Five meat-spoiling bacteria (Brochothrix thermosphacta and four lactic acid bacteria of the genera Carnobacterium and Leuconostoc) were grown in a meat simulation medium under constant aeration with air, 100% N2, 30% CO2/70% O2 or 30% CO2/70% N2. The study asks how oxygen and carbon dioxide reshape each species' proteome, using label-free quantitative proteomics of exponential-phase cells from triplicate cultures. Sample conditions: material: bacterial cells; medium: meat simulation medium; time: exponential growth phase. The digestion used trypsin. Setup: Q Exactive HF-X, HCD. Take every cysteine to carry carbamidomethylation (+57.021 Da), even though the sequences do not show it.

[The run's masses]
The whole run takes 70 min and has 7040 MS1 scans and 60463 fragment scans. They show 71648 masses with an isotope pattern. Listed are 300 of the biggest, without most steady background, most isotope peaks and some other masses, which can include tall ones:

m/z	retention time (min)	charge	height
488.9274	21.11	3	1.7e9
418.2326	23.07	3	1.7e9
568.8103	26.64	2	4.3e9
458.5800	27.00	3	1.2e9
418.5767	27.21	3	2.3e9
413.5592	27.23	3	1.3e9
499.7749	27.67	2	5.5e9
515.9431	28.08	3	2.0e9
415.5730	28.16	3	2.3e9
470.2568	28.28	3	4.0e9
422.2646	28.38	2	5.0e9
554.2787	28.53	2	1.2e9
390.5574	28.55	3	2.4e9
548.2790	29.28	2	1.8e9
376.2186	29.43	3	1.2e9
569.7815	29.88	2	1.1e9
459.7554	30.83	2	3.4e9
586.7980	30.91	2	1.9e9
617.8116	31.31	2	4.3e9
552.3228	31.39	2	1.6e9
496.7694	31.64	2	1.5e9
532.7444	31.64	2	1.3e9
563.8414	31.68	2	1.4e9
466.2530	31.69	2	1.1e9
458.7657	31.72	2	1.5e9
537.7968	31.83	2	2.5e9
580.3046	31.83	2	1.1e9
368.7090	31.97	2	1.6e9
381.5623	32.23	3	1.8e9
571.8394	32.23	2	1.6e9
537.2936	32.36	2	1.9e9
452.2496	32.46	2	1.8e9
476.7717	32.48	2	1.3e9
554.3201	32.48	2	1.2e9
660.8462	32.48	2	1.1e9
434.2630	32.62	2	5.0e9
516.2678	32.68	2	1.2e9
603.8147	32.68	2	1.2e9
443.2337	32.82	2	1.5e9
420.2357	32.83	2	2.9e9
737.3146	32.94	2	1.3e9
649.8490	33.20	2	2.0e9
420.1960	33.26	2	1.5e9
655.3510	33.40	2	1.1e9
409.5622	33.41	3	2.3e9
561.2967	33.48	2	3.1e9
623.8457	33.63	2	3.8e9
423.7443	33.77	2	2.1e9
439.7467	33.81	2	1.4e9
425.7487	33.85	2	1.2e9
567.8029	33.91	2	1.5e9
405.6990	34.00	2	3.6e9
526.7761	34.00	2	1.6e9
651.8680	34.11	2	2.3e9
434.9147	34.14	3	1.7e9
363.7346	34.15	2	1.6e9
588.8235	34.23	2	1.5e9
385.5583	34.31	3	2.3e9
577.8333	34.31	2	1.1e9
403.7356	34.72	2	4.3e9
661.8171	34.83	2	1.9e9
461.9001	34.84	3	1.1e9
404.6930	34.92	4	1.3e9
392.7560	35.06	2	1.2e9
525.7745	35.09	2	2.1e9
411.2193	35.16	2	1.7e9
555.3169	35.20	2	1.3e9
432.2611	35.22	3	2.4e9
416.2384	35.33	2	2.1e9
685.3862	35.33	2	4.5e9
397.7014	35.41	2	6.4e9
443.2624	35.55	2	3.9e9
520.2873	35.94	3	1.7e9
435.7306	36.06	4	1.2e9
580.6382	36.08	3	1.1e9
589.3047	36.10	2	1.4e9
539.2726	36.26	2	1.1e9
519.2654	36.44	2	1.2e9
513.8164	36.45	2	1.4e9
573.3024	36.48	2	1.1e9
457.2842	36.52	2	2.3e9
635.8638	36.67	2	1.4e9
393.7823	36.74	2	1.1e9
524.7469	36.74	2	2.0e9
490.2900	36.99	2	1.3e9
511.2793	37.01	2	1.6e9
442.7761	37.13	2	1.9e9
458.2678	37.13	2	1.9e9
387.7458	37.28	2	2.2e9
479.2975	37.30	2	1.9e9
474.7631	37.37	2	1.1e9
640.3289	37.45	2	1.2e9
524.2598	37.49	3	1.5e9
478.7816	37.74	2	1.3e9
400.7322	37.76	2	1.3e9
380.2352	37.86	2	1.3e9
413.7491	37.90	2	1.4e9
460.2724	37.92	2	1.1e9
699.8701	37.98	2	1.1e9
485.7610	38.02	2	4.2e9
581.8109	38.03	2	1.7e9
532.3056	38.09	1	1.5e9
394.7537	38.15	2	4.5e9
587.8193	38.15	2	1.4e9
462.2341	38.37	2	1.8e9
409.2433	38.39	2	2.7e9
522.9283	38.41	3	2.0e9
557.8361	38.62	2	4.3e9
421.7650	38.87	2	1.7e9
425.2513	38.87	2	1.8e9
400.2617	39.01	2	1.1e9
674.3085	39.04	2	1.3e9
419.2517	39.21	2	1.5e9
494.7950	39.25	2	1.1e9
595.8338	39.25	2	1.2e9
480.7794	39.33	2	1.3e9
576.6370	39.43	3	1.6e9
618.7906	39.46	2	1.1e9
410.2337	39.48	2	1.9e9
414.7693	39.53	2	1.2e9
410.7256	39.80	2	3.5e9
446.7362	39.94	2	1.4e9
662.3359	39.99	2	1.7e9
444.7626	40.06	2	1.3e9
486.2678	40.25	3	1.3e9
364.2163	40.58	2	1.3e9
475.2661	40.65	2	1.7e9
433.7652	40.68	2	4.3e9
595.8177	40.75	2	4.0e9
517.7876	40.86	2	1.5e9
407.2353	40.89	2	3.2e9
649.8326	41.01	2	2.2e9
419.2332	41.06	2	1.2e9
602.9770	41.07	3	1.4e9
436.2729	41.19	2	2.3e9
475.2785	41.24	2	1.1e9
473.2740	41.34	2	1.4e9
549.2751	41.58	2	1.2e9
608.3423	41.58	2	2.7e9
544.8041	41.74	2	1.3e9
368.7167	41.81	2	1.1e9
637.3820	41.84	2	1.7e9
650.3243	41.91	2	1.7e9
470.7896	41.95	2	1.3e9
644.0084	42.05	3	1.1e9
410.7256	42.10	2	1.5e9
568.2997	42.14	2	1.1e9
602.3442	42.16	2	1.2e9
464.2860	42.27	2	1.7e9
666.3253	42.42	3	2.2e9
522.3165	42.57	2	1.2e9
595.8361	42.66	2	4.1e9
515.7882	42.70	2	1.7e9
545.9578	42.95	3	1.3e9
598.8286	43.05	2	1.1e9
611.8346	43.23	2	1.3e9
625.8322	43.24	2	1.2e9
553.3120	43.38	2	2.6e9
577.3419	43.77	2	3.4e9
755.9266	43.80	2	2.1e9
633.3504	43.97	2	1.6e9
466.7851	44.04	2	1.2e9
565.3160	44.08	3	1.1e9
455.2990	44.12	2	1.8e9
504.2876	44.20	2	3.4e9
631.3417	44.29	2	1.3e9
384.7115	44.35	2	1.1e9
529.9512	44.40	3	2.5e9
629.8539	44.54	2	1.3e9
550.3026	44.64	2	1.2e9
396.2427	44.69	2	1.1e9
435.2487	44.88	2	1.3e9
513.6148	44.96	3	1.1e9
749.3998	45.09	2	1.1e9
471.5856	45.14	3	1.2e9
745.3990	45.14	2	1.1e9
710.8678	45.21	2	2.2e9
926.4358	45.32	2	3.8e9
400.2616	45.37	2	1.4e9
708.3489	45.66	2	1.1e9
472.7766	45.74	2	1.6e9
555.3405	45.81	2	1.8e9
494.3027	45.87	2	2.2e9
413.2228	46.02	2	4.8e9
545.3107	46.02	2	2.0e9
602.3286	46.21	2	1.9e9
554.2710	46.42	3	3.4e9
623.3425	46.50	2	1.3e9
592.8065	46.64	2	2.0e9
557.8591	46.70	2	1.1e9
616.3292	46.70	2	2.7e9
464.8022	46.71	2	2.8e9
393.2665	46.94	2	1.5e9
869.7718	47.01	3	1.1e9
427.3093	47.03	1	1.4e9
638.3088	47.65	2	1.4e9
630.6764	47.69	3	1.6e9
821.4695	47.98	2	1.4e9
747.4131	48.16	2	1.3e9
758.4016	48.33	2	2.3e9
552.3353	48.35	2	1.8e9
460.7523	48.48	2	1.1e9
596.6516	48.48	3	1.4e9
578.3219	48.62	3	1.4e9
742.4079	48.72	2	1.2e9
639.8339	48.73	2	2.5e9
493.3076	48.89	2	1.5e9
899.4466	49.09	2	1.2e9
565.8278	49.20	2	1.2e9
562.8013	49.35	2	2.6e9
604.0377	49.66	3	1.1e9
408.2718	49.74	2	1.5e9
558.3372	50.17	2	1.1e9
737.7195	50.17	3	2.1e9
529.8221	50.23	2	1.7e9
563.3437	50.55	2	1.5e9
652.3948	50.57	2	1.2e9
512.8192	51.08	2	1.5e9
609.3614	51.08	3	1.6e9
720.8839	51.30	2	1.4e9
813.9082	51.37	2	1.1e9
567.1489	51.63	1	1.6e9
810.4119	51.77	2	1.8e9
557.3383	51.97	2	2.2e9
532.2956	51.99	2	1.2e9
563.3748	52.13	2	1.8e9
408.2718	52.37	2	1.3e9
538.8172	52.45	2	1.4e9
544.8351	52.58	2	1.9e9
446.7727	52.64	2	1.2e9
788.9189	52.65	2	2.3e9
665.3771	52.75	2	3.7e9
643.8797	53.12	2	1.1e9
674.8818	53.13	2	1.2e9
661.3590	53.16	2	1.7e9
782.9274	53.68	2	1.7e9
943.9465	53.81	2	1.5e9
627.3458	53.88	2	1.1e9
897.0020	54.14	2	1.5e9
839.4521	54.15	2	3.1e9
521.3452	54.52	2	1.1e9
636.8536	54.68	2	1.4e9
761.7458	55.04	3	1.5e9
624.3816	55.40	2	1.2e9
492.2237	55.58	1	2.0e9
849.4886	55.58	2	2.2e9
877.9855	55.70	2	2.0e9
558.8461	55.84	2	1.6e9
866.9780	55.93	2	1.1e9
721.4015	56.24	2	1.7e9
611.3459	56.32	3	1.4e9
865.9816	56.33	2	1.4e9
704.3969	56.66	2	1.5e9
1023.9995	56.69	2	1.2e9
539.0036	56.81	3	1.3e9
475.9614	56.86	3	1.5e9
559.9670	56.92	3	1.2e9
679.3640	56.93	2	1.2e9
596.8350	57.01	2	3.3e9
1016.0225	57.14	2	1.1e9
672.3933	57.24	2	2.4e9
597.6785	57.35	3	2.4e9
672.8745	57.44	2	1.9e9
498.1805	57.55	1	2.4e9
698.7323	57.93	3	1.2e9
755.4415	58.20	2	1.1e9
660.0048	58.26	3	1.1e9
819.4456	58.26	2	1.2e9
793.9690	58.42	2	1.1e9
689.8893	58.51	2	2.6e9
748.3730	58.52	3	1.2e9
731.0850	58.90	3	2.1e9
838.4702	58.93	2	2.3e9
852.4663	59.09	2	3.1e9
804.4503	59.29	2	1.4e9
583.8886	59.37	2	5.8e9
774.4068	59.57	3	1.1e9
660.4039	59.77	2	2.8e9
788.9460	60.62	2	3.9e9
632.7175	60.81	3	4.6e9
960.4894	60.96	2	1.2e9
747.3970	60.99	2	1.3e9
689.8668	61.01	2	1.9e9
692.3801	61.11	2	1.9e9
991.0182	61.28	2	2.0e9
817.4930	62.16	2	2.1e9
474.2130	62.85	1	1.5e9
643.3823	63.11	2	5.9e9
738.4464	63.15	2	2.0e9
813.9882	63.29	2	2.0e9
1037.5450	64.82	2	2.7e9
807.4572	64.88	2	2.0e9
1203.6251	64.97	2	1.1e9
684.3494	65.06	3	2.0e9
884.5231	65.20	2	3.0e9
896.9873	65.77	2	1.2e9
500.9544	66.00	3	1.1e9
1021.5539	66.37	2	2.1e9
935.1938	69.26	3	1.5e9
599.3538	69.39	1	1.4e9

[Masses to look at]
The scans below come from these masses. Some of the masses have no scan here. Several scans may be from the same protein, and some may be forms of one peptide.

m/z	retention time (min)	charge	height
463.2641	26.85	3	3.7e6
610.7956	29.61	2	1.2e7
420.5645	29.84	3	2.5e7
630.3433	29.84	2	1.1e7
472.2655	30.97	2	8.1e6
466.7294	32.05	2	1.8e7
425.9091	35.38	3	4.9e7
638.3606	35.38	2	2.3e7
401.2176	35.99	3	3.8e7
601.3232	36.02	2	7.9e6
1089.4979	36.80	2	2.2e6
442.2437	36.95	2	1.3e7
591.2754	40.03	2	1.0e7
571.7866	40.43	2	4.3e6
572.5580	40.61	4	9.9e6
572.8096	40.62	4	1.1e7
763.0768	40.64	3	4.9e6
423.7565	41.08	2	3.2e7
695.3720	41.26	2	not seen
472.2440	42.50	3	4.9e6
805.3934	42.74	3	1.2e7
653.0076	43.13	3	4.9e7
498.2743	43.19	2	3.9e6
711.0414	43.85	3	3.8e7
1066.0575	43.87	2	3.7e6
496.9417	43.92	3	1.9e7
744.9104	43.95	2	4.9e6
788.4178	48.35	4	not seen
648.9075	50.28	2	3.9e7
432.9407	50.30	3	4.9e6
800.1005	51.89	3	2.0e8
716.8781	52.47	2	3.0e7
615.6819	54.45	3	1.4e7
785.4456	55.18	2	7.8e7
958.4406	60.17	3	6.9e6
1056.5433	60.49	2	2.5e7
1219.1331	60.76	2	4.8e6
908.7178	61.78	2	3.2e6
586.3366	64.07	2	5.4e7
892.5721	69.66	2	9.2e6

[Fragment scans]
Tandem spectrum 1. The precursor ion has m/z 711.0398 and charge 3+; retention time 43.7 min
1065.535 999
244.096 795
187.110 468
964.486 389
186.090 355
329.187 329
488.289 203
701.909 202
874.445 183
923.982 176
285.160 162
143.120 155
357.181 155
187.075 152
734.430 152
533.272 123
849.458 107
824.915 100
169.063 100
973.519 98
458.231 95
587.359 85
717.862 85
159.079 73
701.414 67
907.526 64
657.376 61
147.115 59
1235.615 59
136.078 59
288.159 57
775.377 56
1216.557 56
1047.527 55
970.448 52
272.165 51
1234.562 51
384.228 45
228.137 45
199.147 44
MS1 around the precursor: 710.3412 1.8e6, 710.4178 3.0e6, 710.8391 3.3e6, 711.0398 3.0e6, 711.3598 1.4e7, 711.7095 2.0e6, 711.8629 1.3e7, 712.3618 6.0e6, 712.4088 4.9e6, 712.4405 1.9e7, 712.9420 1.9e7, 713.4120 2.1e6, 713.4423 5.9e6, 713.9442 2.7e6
Annotation:
y1	147.12
y12²⁺	717.86
y13²⁺	775.38
y14²⁺	824.92
y15²⁺	874.45
y16²⁺	923.98
y17²⁺	973.52
b2	186.09
b3	285.16
b4	384.23
b2-NH3	169.06
Peptide candidates:
1. GQVVVVDGERDEALFNQQK	probable

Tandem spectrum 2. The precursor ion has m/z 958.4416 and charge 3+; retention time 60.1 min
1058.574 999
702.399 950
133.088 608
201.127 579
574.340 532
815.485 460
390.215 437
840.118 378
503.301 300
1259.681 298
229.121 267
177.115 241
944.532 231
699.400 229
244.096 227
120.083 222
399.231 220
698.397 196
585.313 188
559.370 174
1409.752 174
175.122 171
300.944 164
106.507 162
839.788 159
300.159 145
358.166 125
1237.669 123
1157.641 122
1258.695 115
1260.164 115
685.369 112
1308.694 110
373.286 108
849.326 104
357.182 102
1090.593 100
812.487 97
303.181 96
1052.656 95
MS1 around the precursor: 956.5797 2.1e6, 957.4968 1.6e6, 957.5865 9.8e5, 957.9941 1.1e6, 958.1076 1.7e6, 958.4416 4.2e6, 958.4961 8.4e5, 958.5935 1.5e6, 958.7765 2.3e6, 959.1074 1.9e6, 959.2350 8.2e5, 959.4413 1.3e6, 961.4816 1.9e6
Annotation:
y1	175.12
y2	303.18
y3	390.22
y4	503.30
y5	574.34
y6	702.40
y7	815.49
y8	944.53
y9	1058.57
y10	1157.64
y11	1258.70
y6-NH3	685.37
TV internal	201.13
NE internal	244.10
NEI internal	357.18
Imm-F	120.08
Peptide candidates:
1. LEECYHFFDDVCTVNEIQALSQR	confident

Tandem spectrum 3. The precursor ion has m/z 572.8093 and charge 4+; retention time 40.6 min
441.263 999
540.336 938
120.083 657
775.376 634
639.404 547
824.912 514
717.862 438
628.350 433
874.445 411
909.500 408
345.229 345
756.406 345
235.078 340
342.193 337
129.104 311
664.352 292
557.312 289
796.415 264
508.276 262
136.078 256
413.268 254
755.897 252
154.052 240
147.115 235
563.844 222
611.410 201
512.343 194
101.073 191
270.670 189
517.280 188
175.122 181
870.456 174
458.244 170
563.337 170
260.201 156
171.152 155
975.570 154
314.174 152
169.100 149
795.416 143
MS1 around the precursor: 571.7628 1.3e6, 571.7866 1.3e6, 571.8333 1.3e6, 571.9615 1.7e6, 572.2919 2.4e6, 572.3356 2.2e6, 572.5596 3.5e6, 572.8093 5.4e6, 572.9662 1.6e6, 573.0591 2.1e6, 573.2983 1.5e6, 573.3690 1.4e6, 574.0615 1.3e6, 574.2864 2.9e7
Annotation:
y1	147.12
y4	517.28
y5	664.35
y12²⁺	717.86
y13²⁺	775.38
y14²⁺	824.91
y15²⁺	874.45
b3	342.19
b4	441.26
b5	540.34
b5²⁺	270.67
b6	639.40
b14²⁺	755.90
y1-H2O	129.10
a4	413.27
a6	611.41
VVD internal	314.17
Imm-Q	101.07
Imm-F	120.08
b14²⁺ 13C	756.41
Peptide candidates:
1. RGQVVVVDGERDEALFNQQK with an M+1 precursor	confident

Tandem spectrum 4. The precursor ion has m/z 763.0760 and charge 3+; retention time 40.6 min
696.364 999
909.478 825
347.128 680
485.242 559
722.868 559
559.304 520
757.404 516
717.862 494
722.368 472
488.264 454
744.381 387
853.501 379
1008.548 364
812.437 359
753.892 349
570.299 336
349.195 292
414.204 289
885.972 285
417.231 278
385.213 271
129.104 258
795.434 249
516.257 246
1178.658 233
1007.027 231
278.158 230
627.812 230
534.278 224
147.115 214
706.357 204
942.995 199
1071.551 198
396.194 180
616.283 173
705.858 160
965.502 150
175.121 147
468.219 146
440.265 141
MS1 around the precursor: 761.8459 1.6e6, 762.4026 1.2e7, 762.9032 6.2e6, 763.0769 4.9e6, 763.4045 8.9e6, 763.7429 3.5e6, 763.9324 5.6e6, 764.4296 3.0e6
Annotation:
y1	147.12
y12²⁺	717.86
b8	853.50
b15²⁺	812.44
b16²⁺	885.97
b17²⁺	943.00
b18²⁺	1007.03
y1-H2O	129.10
precursor-NH3³⁺	757.40
Peptide candidates:
1. RGQVVVVDGERDEALFNQQK	probable
Apparently also in the isolation window: LGVDMVNVHAAGGQR, charge 2, m/z 762.40; its peaks: y1 175.12, b4 385.21, y5 488.26, b5 516.26, y6 559.30, y7 696.36, y8 795.43, y9 909.48, b9 965.50, y10 1008.55

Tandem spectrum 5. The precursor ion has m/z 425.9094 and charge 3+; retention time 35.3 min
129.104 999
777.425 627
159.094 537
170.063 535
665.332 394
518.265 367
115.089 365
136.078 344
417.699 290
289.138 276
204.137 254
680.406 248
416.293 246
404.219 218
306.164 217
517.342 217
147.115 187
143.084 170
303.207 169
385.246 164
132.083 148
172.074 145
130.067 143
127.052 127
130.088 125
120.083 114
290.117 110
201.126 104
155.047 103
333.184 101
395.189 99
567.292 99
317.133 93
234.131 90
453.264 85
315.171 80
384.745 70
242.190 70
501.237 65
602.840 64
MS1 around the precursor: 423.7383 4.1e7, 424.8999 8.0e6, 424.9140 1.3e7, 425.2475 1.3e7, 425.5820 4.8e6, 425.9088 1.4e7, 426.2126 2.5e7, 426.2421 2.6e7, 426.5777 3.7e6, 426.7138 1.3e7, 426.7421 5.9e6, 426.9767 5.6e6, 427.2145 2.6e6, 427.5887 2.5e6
Annotation:
y1	147.12
y3	404.22
y6	777.43
y7²⁺	453.26
y10²⁺	602.84
b2	143.08
y1-H2O	129.10
y1-NH3	130.09
a2	115.09
Imm-Y	136.08
Peptide candidates:
1. AADLKPLYQEK	confident
Apparently also in the isolation window: GNYTLGVK, charge 2, m/z 426.24; its peaks: b2 172.07, y3 303.21, y4 416.29, y5 517.34, y6 680.41

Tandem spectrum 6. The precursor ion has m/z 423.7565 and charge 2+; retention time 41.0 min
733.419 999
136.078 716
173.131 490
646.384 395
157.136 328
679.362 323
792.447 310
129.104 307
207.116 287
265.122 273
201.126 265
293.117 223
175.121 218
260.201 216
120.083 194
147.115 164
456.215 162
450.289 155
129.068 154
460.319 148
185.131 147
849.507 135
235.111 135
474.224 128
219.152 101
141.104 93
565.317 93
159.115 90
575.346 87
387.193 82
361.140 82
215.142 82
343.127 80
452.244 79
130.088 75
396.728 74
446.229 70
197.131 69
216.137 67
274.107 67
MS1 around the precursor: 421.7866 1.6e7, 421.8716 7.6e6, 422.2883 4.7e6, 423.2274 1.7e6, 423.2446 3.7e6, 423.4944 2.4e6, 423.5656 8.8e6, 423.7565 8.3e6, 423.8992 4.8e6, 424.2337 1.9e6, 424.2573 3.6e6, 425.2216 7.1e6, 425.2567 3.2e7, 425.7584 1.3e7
Annotation:
y1	147.12
y2	260.20
y4	460.32
y5	575.35
y6	646.38
y7	733.42
b2	201.13
b4	387.19
b5	474.22
y1-H2O	129.10
y1-NH3	130.09
b5-H2O	456.22
a2	173.13
a5	446.23
SAD internal	274.11
SADS internal	361.14
Peptide candidates:
1. ISADSIIK	confident

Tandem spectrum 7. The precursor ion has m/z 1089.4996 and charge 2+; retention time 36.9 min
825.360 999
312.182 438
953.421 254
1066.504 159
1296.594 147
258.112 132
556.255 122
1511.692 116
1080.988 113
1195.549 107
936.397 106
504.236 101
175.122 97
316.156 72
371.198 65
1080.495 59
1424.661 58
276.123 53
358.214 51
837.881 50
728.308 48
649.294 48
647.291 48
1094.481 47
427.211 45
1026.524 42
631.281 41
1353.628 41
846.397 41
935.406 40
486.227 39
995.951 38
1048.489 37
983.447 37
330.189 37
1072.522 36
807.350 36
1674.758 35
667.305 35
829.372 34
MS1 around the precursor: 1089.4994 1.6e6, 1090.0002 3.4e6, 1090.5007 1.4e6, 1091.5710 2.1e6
Annotation:
y1	175.12
y2	312.18
y3	427.21
y4	556.26
y6	728.31
y7	825.36
y8	953.42
y9	1066.50
y10	1195.55
y11	1296.59
y12	1424.66
y13	1511.69
y14	1674.76
y14²⁺	837.88
b3	276.12
b5	504.24
b6	667.31
b9	983.45
b12	1353.63
y7-H2O	807.35
y8-H2O	935.41
y8-NH3	936.40
y9-H2O	1048.49
y14-NH3²⁺	829.37
b3-H2O	258.11
b4-H2O	371.20
b5-H2O	486.23
b6-H2O	649.29
b10-H2O	1094.48
precursor-H2O²⁺	1080.50
precursor-NH3²⁺	1080.99
SID internal	316.16
Peptide candidates:
1. STSIDYSQTEIQPGDEDHR	confident

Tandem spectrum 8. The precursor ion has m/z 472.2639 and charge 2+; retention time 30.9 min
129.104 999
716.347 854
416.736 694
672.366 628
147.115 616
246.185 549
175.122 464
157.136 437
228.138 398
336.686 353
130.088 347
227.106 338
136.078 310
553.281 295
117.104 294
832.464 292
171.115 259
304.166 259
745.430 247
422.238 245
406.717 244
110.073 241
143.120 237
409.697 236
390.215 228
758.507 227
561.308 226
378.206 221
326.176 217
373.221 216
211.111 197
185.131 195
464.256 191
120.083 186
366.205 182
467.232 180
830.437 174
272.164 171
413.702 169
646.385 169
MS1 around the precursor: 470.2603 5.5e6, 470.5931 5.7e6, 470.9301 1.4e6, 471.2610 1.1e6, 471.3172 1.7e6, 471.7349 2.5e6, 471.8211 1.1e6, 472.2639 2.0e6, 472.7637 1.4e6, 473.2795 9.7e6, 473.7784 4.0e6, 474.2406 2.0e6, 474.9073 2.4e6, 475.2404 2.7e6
Annotation:
y1	147.12
y6	672.37
y6²⁺	336.69
y8	830.44
b2	171.12
b3	272.16
y1-H2O	129.10
y1-NH3	130.09
y7-H2O²⁺	378.21
y8-H2O²⁺	406.72
a2	143.12
Peptide candidates:
1. LGTPEEVAK	confident

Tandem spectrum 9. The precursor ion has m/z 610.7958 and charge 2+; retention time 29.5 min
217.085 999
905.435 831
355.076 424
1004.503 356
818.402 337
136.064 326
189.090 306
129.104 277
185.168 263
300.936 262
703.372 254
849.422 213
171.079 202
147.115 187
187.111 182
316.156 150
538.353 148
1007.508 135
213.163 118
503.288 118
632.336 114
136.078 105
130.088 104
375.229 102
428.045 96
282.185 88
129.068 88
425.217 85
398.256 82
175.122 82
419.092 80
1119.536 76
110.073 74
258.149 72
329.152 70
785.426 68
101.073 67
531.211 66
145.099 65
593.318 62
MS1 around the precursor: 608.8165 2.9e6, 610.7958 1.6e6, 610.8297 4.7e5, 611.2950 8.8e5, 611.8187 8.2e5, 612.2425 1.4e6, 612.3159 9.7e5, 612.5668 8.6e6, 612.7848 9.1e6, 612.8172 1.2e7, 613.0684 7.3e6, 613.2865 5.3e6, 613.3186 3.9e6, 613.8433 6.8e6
Annotation:
y1	147.12
y3	375.23
y4	503.29
y5	632.34
y6	703.37
y7	818.40
y8	905.44
y9	1004.50
y10	1119.54
b2	217.09
b3	316.16
y1-H2O	129.10
y1-NH3	130.09
y2-H2O	258.15
a2	189.09
VS internal	187.11
AEQ internal	329.15
Imm-Q	101.07
Peptide candidates:
1. TDVSDAEQVEK	confident

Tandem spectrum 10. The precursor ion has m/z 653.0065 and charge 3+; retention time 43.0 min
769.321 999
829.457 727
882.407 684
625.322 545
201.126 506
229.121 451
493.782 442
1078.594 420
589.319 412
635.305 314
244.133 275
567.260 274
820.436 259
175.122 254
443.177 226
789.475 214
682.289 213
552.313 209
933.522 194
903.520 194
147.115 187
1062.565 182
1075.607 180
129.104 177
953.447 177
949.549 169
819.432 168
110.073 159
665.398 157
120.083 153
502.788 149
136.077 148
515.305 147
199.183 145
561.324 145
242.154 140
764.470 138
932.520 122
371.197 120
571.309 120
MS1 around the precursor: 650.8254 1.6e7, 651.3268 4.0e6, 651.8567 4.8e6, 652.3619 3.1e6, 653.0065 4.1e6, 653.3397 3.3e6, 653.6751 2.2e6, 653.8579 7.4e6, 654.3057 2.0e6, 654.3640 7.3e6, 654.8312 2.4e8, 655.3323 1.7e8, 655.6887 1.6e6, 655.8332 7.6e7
Annotation:
y1	175.12
y4	567.26
y5	682.29
y6	769.32
y7	882.41
y8	953.45
b8	789.48
b9	903.52
b10²⁺	502.79
b11	1075.61
b6-H2O	561.32
b10-H2O²⁺	493.78
a2	199.18
IS internal	201.13
Imm-H	110.07
Imm-Y	136.08
Peptide candidates:
1. ILTHGGPLNTAISDNYDR	probable
Apparently also in the isolation window: VEEGQVIYIEK, charge 2, m/z 653.86; its peaks: y1 147.12, b2 229.12, y4 552.31, y5 665.40, y6 764.47, y8 949.55, y9 1078.59

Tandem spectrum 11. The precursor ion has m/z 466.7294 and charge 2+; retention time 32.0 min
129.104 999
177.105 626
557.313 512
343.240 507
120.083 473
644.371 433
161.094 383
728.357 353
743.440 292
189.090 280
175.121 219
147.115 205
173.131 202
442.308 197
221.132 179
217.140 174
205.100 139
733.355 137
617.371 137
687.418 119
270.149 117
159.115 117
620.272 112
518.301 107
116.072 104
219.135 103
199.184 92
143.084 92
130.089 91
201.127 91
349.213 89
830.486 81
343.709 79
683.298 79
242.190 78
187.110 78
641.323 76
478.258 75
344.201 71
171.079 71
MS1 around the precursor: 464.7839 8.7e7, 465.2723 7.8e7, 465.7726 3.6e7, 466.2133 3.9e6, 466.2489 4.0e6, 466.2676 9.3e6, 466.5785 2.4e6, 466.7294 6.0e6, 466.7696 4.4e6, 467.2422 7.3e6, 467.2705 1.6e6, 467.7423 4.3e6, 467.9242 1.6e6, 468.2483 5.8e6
Annotation:
y1	147.12
y3	349.21
y4	478.26
y5	641.32
y6	728.36
b2	205.10
y1-H2O	129.10
y1-NH3	130.09
a2	177.11
Imm-F	120.08
Peptide candidates:
1. GFSYETTK	confident
Apparently also in the isolation window: TSVSDVPVK, charge 2, m/z 466.27; its peaks: b2 189.09, y3 343.24, y4 442.31, y6 644.37, y7 743.44

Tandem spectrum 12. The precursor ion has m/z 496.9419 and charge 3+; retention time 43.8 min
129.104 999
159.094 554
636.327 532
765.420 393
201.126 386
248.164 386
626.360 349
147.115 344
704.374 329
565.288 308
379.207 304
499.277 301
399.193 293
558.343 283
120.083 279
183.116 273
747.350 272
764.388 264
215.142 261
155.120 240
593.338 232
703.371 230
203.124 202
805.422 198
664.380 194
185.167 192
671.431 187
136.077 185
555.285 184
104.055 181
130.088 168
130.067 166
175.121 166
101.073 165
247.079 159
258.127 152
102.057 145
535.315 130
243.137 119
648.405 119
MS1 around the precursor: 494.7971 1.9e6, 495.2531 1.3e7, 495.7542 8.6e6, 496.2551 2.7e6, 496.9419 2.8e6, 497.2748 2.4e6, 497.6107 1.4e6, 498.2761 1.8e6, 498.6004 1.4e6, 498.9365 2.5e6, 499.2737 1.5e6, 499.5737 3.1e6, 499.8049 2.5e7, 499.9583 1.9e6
Annotation:
y1	147.12
y2	248.16
y3	379.21
y4	565.29
y5	636.33
y6	764.39
b6	626.36
y1-H2O	129.10
y1-NH3	130.09
PTAE internal	399.19
Imm-Q	101.07
Imm-E	102.06
Imm-M	104.06
Imm-W	159.09
Peptide candidates:
1. VKPTAEVQAWMTK	confident

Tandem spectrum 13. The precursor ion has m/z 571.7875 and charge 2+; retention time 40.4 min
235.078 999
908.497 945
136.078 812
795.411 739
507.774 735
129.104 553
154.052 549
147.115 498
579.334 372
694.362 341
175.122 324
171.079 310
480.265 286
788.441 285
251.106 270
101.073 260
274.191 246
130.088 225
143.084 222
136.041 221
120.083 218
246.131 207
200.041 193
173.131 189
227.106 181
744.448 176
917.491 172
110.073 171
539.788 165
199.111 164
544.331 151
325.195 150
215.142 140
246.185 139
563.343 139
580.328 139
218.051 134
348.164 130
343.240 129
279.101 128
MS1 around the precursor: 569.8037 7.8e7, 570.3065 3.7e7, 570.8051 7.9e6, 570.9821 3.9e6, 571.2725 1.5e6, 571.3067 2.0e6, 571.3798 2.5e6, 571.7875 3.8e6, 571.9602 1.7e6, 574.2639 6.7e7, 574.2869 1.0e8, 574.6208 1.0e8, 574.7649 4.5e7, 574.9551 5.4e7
Annotation:
y1	175.12
y4	480.27
y5	579.33
y6	694.36
y7	795.41
y8	908.50
b2	235.08
b3	348.16
b2-CH4SO	171.08
precursor-CH4SO²⁺	539.79
Imm-Y	136.08
Peptide candidates:
1. SM[Oxidation]LTDVAAYR	confident

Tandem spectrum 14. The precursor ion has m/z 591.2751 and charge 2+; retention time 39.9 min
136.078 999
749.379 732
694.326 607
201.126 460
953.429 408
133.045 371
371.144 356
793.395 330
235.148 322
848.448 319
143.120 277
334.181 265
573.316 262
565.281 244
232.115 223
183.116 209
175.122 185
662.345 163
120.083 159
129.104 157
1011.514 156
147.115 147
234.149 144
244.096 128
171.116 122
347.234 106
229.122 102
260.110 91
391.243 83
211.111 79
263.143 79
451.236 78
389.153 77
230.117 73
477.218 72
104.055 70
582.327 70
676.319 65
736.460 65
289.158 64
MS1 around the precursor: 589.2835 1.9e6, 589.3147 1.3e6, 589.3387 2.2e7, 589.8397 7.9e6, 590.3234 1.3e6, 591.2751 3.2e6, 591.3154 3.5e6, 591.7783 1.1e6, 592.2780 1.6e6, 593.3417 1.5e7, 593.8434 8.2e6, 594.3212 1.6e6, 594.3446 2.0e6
Annotation:
y1	175.12
y3	451.24
y4	565.28
y5	694.33
y6	793.40
y7	953.43
y7²⁺	477.22
b2	229.12
b3	389.15
y5-H2O	676.32
b2-H2O	211.11
b3-H2O	371.14
a2	201.13
Imm-F	120.08
Imm-C(cam)	133.05
Peptide candidates:
1. EVCVENFER	confident
Apparently also in the isolation window: GLYVSGEESIK, charge 2, m/z 591.32; its peaks: y1 147.12, b2 171.12, b3 334.18, y3 347.23, y6 662.35, y7 749.38, y8 848.45, y9 1011.51

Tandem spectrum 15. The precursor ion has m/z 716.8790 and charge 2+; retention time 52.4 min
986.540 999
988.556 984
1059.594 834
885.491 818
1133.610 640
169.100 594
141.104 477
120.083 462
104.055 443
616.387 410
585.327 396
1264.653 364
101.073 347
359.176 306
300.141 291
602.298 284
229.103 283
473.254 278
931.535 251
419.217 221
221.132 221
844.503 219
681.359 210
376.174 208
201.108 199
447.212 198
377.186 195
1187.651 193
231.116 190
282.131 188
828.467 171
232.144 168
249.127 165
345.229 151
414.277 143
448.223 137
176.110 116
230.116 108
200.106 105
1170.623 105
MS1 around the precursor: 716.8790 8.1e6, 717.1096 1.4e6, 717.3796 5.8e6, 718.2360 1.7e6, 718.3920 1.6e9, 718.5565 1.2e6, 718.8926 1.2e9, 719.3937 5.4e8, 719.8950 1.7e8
Annotation:
y5	473.25
y6	602.30
y8	828.47
y9	885.49
y10	986.54
y11	1133.61
y12	1264.65
y13²⁺	681.36
b2	169.10
b3	300.14
b4	447.21
b3-H2O	282.13
a2	141.10
a4	419.22
PM-CO internal	201.11
FT-CO internal	221.13
PM internal	229.10
FT-H2O internal	231.12
FT internal	249.13
PMF internal	376.17
Imm-M	104.06
Imm-F	120.08
Peptide candidates:
1. APMFTGIIEGSGPR	confident

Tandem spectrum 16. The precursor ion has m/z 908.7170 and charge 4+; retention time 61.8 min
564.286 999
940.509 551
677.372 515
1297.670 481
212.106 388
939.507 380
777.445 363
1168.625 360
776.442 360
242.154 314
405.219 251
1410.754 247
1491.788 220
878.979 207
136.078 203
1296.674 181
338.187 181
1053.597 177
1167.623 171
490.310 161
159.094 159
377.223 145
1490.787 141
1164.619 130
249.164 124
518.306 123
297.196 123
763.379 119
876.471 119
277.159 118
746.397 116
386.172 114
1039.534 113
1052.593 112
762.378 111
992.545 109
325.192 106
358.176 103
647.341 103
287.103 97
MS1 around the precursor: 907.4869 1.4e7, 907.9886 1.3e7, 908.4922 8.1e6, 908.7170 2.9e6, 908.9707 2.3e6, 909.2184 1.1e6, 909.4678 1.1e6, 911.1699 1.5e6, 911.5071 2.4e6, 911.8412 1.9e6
Annotation: none made
Peptide candidates: unidentified

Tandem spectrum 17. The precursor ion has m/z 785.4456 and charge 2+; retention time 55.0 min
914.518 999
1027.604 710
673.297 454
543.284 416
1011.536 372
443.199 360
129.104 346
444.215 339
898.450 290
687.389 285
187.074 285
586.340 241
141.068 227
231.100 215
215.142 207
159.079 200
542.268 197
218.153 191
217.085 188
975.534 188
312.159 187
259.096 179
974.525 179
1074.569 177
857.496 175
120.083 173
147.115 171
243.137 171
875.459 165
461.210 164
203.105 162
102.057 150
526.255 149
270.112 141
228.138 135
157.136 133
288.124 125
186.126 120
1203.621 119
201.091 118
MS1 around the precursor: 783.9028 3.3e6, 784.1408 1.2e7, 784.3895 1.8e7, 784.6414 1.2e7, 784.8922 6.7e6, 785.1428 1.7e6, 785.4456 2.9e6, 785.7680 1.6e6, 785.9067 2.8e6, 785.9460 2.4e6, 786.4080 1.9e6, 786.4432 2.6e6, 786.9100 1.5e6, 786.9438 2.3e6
Annotation:
y5	586.34
y6	687.39
y8	857.50
y9	914.52
y10	1027.60
b2	217.09
b4	444.22
b5	543.28
b3-H2O	312.16
b5-NH3	526.26
GAV internal	228.14
Peptide candidates:
1. DTLNVIGAVTPLNSR	confident

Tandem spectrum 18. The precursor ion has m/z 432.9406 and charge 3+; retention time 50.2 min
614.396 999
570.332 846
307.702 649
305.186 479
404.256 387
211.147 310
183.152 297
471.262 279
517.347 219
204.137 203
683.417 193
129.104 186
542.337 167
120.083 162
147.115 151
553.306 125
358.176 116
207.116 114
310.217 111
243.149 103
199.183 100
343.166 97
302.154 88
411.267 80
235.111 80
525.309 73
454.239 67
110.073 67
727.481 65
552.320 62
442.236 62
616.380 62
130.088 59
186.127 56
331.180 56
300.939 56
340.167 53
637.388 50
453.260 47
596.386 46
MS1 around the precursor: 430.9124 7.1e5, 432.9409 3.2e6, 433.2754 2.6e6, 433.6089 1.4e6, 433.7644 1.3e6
Annotation:
y1	147.12
y2	204.14
y3	305.19
y4	404.26
y5	517.35
y6	614.40
y6²⁺	307.70
y7	727.48
b2	243.15
b3	358.18
b4	471.26
b5	570.33
b6	683.42
y1-H2O	129.10
y1-NH3	130.09
y2-H2O	186.13
y6-H2O	596.39
b3-H2O	340.17
b4-NH3	454.24
b5-H2O	552.32
b5-NH3	553.31
a5	542.34
LP-CO internal	183.15
LP internal	211.15
VLP internal	310.22
NDL internal	343.17
PLVT internal	411.27
NDLV internal	442.24
Peptide candidates:
1. KNDLVLPLVTGK	confident

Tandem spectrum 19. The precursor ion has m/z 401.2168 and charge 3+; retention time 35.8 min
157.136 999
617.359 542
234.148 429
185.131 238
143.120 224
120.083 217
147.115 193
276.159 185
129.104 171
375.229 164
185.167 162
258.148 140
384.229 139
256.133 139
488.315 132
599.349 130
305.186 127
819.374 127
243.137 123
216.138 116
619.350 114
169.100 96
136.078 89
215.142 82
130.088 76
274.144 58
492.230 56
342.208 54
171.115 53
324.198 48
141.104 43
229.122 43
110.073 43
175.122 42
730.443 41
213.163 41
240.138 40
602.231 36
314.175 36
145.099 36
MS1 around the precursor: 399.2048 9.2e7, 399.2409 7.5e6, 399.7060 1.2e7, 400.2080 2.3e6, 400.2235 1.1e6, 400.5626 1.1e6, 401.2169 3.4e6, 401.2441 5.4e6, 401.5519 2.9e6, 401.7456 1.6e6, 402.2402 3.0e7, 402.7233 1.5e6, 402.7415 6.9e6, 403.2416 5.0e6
Annotation:
y1	147.12
y7	819.37
b2	213.16
y1-NH3	130.09
a2	185.17
Imm-H	110.07
Imm-Y	136.08
Peptide candidates:
1. IVGIGDYHEAK	probable

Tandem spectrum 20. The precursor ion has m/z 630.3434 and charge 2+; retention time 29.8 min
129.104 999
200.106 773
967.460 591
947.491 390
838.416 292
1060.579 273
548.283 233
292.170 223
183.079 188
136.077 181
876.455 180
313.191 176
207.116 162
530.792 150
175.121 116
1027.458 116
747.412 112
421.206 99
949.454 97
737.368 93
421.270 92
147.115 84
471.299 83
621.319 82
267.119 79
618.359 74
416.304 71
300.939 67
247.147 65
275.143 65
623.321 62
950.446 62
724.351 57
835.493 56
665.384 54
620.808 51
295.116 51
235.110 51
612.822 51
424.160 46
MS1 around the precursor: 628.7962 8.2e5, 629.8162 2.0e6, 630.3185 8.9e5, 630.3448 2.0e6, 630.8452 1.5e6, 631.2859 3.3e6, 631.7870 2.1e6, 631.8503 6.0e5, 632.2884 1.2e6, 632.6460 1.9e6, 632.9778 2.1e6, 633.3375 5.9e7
Annotation:
y1	147.12
y3	416.30
y6	747.41
y7	876.46
y8	947.49
y9	1060.58
y9²⁺	530.79
b2	200.11
b3	313.19
y1-H2O	129.10
b2-NH3	183.08
b10-H2O²⁺	548.28
Peptide candidates:
1. AQIAEESDRLK	confident
Apparently also in the isolation window: YKETNSDFVR, charge 2, m/z 629.82; its peaks: y1 175.12, b2 292.17, y5 623.32, y6 737.37, y7 838.42, y8 967.46

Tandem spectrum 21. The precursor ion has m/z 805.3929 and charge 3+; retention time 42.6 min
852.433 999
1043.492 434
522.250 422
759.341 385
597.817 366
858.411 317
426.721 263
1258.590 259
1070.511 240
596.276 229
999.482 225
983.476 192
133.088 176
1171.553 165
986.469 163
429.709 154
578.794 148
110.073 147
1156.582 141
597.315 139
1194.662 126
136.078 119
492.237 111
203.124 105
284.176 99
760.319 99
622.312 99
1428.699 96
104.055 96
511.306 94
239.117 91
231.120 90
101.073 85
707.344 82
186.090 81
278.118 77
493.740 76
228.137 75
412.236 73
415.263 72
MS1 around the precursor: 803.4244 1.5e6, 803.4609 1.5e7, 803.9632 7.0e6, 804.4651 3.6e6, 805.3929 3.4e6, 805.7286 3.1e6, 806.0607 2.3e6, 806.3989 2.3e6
Annotation:
y2	284.18
y3	412.24
y4	511.31
y7	852.43
y7²⁺	426.72
y8	983.48
y8²⁺	492.24
y9	1070.51
y10	1171.55
y11	1258.59
y13	1428.70
b2	239.12
b5	596.28
b6	759.34
b7	858.41
b7²⁺	429.71
b8	986.47
b8²⁺	493.74
b9	1043.49
b9²⁺	522.25
b10	1156.58
b10²⁺	578.79
b11²⁺	622.31
b13-H2O²⁺	707.34
QG internal	186.09
VQ internal	228.14
Imm-Q	101.07
Imm-M	104.06
Imm-H	110.07
Imm-Y	136.08
Peptide candidates:
1. HTEEVYVQGLSTSMPEDVQHK	confident

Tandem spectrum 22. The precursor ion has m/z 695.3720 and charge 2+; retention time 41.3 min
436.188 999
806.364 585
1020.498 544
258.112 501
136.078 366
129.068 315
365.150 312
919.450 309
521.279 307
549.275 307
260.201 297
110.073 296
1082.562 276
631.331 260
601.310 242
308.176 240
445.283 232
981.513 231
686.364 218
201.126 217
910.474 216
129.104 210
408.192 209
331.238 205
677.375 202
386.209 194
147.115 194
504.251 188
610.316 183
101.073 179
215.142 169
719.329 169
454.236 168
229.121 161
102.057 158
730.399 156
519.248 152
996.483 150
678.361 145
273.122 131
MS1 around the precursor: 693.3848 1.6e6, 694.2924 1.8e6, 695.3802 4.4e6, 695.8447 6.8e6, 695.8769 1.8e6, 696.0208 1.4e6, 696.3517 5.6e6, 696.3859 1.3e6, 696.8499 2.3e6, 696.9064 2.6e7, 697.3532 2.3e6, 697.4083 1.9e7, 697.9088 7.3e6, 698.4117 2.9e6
Annotation:
y8	910.47
y9	981.51
y10	1082.56
y11²⁺	610.32
b3	308.18
y11-H2O²⁺	601.31
precursor-H2O²⁺	686.36
Imm-E	102.06
Imm-H	110.07
Peptide candidates:
1. GLHTAFESISTAR	probable
Apparently also in the isolation window: GAEITISAEGADEK, charge 2, m/z 695.84; its peaks: b2 129.07, y1 147.12, b3 258.11, y5 519.25, y7 719.33, y8 806.36, y9 919.45, y10 1020.50

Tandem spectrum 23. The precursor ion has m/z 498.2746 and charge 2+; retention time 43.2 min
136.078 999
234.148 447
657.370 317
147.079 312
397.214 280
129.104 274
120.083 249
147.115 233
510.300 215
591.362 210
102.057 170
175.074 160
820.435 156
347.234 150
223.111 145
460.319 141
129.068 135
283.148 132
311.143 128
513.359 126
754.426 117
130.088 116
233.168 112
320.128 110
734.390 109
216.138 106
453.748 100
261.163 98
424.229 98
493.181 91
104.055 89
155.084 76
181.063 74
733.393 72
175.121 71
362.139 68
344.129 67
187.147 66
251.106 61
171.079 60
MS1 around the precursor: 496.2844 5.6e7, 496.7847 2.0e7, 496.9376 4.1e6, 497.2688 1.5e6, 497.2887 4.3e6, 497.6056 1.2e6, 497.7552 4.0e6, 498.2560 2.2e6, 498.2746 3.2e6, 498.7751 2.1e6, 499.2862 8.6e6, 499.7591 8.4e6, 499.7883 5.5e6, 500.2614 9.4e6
Annotation: none made
Peptide candidates: no reliable match

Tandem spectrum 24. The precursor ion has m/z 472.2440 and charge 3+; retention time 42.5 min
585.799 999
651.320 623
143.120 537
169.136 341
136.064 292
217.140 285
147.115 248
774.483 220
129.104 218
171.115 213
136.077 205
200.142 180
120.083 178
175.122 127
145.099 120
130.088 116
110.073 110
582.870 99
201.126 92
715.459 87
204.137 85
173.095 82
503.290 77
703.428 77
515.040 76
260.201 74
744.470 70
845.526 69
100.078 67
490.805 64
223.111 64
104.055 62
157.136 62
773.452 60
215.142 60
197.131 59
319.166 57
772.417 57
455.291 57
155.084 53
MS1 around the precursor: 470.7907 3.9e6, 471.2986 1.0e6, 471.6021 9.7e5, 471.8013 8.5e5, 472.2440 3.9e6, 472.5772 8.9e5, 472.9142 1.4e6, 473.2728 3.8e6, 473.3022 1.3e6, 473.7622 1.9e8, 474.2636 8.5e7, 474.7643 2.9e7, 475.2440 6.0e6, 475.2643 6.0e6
Annotation: none made
Peptide candidates: no confident match

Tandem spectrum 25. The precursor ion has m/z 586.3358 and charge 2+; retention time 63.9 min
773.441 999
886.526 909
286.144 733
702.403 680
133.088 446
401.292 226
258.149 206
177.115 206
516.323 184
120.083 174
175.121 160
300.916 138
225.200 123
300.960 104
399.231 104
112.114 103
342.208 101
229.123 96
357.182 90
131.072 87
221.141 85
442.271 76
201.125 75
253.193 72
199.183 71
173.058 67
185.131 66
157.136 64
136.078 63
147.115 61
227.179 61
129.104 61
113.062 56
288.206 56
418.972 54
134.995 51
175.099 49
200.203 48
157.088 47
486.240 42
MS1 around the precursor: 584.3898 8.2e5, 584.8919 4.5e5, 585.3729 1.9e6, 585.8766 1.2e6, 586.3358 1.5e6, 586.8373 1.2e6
Annotation:
y1	175.12
y2	288.21
y3	401.29
y4	516.32
y5	702.40
y6	773.44
y7	886.53
b2	173.06
b3	286.14
b4	399.23
a3	258.15
LA-CO internal	157.14
LA internal	185.13
IL-CO internal	199.18
DL-CO internal	201.13
IL internal	227.18
DL internal	229.12
DLL internal	342.21
LAWD internal	486.24
Peptide candidates:
1. DGILAWDLLR	confident

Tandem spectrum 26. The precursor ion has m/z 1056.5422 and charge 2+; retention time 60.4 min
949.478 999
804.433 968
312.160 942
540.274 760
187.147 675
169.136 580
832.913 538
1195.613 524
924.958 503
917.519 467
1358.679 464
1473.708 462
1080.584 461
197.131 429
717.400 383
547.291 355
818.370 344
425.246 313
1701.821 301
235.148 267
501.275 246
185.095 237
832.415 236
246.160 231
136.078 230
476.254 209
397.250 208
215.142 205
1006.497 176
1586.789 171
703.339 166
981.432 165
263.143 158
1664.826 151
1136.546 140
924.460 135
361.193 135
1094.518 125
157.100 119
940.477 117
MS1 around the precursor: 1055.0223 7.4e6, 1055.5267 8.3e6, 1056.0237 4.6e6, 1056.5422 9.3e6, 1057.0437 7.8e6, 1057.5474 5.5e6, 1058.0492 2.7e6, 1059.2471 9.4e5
Annotation:
y2	246.16
y4	476.25
y5	547.29
y7	717.40
y8	804.43
y9	917.52
y10	1080.58
y11	1195.61
y12	1358.68
y13	1473.71
y14	1586.79
y15	1701.82
y17²⁺	949.48
b2	215.14
y17-H2O²⁺	940.48
b2-H2O	197.13
a2	187.15
PVD internal	312.16
IPVD internal	425.25
PVDLD internal	540.27
PVDLDY internal	703.34
Imm-Y	136.08
Peptide candidates:
1. TIPVDLDYDYISGLATEAR	confident

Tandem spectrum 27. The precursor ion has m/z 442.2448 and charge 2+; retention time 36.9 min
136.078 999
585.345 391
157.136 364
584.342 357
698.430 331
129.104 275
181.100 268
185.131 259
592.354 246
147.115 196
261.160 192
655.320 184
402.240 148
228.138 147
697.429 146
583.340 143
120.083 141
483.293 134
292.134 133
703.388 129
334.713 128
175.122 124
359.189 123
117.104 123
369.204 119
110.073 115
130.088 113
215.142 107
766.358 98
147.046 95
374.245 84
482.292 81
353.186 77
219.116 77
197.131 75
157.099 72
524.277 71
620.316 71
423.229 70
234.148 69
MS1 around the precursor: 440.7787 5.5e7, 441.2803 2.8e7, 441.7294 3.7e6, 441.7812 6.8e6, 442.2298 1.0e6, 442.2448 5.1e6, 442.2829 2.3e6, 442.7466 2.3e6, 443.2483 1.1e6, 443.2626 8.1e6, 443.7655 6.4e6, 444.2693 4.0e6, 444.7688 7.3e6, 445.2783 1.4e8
Annotation:
y1	147.12
y2	261.16
y3	374.25
y5	592.35
b2	292.13
y1-H2O	129.10
y1-NH3	130.09
y6-NH3	703.39
Imm-F	120.08
Imm-Y	136.08
Peptide candidates:
1. YQAFLNK	confident

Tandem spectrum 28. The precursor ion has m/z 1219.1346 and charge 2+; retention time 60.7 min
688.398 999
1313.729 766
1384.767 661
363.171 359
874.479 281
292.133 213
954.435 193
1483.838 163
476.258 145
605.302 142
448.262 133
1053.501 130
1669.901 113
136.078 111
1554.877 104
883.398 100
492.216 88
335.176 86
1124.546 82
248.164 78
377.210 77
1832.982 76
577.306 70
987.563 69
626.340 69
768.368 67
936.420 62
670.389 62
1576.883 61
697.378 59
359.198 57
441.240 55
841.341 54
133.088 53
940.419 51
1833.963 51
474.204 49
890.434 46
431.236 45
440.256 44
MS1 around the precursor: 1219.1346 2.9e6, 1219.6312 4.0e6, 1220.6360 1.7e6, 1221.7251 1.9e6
Annotation:
y2	248.16
y3	377.21
y6	688.40
y7	874.48
y8	987.56
y11	1313.73
y12	1384.77
y13	1483.84
y14	1554.88
y15	1669.90
y16	1832.98
b3	292.13
b4	363.17
b5	476.26
b6	605.30
b7	768.37
b8	883.40
b9	954.44
b10	1053.50
b11	1124.55
y3-H2O	359.20
y6-H2O	670.39
b9-H2O	936.42
a4	335.18
a5	448.26
a6	577.31
PTQL internal	440.26
PTLE internal	441.24
PTQLW internal	626.34
Imm-Y	136.08
Peptide candidates:
1. AGYAIEYDAVAPTQLWPTLETK	confident

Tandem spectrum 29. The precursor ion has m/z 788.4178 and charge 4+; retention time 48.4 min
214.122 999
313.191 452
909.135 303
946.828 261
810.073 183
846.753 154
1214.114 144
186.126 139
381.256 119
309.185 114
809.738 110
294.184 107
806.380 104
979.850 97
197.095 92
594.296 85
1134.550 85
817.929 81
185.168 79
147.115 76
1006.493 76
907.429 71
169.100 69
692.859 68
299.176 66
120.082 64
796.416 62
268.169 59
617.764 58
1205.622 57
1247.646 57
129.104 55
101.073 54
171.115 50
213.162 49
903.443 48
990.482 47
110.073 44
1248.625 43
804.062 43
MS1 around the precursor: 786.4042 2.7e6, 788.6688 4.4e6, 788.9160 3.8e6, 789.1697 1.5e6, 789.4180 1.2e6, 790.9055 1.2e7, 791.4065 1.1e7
Annotation:
y1	147.12
y2	294.18
y5	594.30
y7	806.38
y8	907.43
y9	1006.49
y10	1134.55
y11	1247.65
y12²⁺	692.86
y14²⁺	817.93
y17²⁺	990.48
y21²⁺	1214.11
y21³⁺	809.74
y24³⁺	909.14
y25³⁺	946.83
y26³⁺	979.85
b2	214.12
b3	313.19
y1-H2O	129.10
b2-NH3	197.10
a2	186.13
IG internal	171.12
VI-CO internal	185.17
VI internal	213.16
GIQ internal	299.18
Imm-Q	101.07
Imm-H	110.07
Imm-F	120.08
y21³⁺ 13C	810.07
Peptide candidates:
1. VNVIGIQPNHVETDHLHLQVTPDNGEFK	confident

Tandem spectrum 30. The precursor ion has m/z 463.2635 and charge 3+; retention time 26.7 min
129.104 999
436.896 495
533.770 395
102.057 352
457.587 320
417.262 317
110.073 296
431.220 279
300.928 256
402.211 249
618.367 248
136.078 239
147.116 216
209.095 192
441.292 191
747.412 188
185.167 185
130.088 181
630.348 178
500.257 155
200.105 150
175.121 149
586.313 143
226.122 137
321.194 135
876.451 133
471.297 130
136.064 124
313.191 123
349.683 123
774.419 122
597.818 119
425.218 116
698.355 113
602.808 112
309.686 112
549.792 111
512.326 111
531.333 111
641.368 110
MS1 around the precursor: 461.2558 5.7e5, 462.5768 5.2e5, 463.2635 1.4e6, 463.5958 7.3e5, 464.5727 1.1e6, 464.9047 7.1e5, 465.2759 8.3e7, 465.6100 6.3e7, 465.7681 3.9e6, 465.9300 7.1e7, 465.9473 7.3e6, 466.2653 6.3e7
Relative to scan 20, the neutral mass is about 128.10 Da heavier. The peaks in common include scan 20's y1, y6 and y7. Shifted by that mass: that scan's b3 to 441.29 (b4 here).
Annotation:
y1	147.12
y4	531.33
y5	618.37
y5²⁺	309.69
y6	747.41
y7	876.45
y11²⁺	630.35
b4	441.29
b5	512.33
b6	641.37
b6²⁺	321.19
y1-H2O	129.10
y1-NH3	130.09
y10-NH3²⁺	586.31
precursor-NH3³⁺	457.59
AQI internal	313.19
Imm-E	102.06
Peptide candidates:
1. KAQIAEESDRLK	probable

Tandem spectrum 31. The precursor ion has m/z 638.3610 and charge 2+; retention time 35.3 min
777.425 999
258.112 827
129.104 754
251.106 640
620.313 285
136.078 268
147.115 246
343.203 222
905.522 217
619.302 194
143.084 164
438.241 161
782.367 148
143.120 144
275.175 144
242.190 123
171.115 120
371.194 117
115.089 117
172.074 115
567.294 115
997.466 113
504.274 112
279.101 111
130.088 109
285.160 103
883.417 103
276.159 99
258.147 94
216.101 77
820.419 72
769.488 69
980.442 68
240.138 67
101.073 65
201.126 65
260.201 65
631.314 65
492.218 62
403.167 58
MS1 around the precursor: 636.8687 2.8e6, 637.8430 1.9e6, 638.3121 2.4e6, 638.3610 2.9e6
The same neutral mass as scan 5, at another charge and at about the same time. Shared peaks include that scan's b2, y1 and y6.
Annotation:
y1	147.12
y2	276.16
y6	777.43
y7	905.52
b2	143.08
b3	258.11
b4	371.19
y1-H2O	129.10
y1-NH3	130.09
y2-H2O	258.15
a2	115.09
a4	343.20
LK internal	242.19
PLYQE internal	631.31
Imm-Q	101.07
Imm-Y	136.08
Peptide candidates:
1. AADLKPLYQEK	confident

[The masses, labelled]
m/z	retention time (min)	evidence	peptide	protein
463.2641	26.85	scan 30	KAQIAEESDRLK	trmF
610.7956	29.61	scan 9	TDVSDAEQVEK	a variant or close relative of bacC
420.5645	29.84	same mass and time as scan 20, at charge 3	AQIAEESDRLK	trmF
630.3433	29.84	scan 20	AQIAEESDRLK	trmF
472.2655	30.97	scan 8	LGTPEEVAK	bacC
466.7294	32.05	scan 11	GFSYETTK	trmF
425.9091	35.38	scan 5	AADLKPLYQEK	adeC
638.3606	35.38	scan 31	AADLKPLYQEK	adeC
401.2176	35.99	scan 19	IVGIGDYHEAK	adeC
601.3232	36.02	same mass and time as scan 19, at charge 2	IVGIGDYHEAK	adeC
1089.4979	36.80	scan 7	STSIDYSQTEIQPGDEDHR	trmF
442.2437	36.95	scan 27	YQAFLNK	trmF
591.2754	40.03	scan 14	EVCVENFER	cutC
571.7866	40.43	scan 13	SM[Oxidation]LTDVAAYR	cutC
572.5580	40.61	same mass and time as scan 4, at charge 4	RGQVVVVDGERDEALFNQQK	adeC
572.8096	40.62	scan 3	RGQVVVVDGERDEALFNQQK with an M+1 precursor	adeC
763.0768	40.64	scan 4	RGQVVVVDGERDEALFNQQK	adeC
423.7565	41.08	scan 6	ISADSIIK	adeC
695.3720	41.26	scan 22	GLHTAFESISTAR	adeC
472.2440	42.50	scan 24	not assigned	-
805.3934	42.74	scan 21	HTEEVYVQGLSTSMPEDVQHK	trmF
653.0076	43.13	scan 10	ILTHGGPLNTAISDNYDR	cutC
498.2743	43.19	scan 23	not assigned	-
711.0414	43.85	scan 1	GQVVVVDGERDEALFNQQK	adeC
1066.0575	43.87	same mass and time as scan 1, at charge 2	GQVVVVDGERDEALFNQQK	adeC
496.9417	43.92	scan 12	VKPTAEVQAWMTK	trmF
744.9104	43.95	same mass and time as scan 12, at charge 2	VKPTAEVQAWMTK	trmF
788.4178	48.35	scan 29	VNVIGIQPNHVETDHLHLQVTPDNGEFK	adeC
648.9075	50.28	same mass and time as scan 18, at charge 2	KNDLVLPLVTGK	adeC
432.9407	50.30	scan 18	KNDLVLPLVTGK	adeC
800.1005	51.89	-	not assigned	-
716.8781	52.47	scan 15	APMFTGIIEGSGPR	trmF
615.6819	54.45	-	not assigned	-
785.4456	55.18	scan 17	DTLNVIGAVTPLNSR	adeC
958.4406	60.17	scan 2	LEECYHFFDDVCTVNEIQALSQR	yerC
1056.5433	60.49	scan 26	TIPVDLDYDYISGLATEAR	trmF
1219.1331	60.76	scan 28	AGYAIEYDAVAPTQLWPTLETK	trmF
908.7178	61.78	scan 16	not assigned	-
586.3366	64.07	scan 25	DGILAWDLLR	trmF
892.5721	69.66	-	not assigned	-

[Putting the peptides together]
- Scans 1, 3, 4, 5, 6, 17, 18, 19, 22, 29 and 31: 9 peptides of Adenine deaminase (adeC, A0A2X0QK77). These scans cover residues 19-26, 50-60, 155-165, 252-266, 348-367, 381-420 and 527-539 of its 580 residues.
- Scans 7, 11, 12, 15, 20, 21, 25, 26, 27, 28 and 30: 11 peptides of tRNA uridine 5-carboxymethylaminomethyl modification enzyme MnmG (trmF, A0A1D2KGJ1). These scans cover residues 209-235, 263-276, 304-324, 340-361, 464-482, 486-498, 506-515 and 569-587 of its 631 residues.
- Scans 8 and 9: 2 peptides of Bacilysin biosynthesis oxidoreductase (bacC, A0A2X0QAQ0) or of its close relatives.
- Scans 10, 13 and 14: 3 peptides of PF03932 family protein CutC (cutC, A0A1D2LQ14). These scans cover residues 5-13, 76-85 and 147-164 of its 207 residues.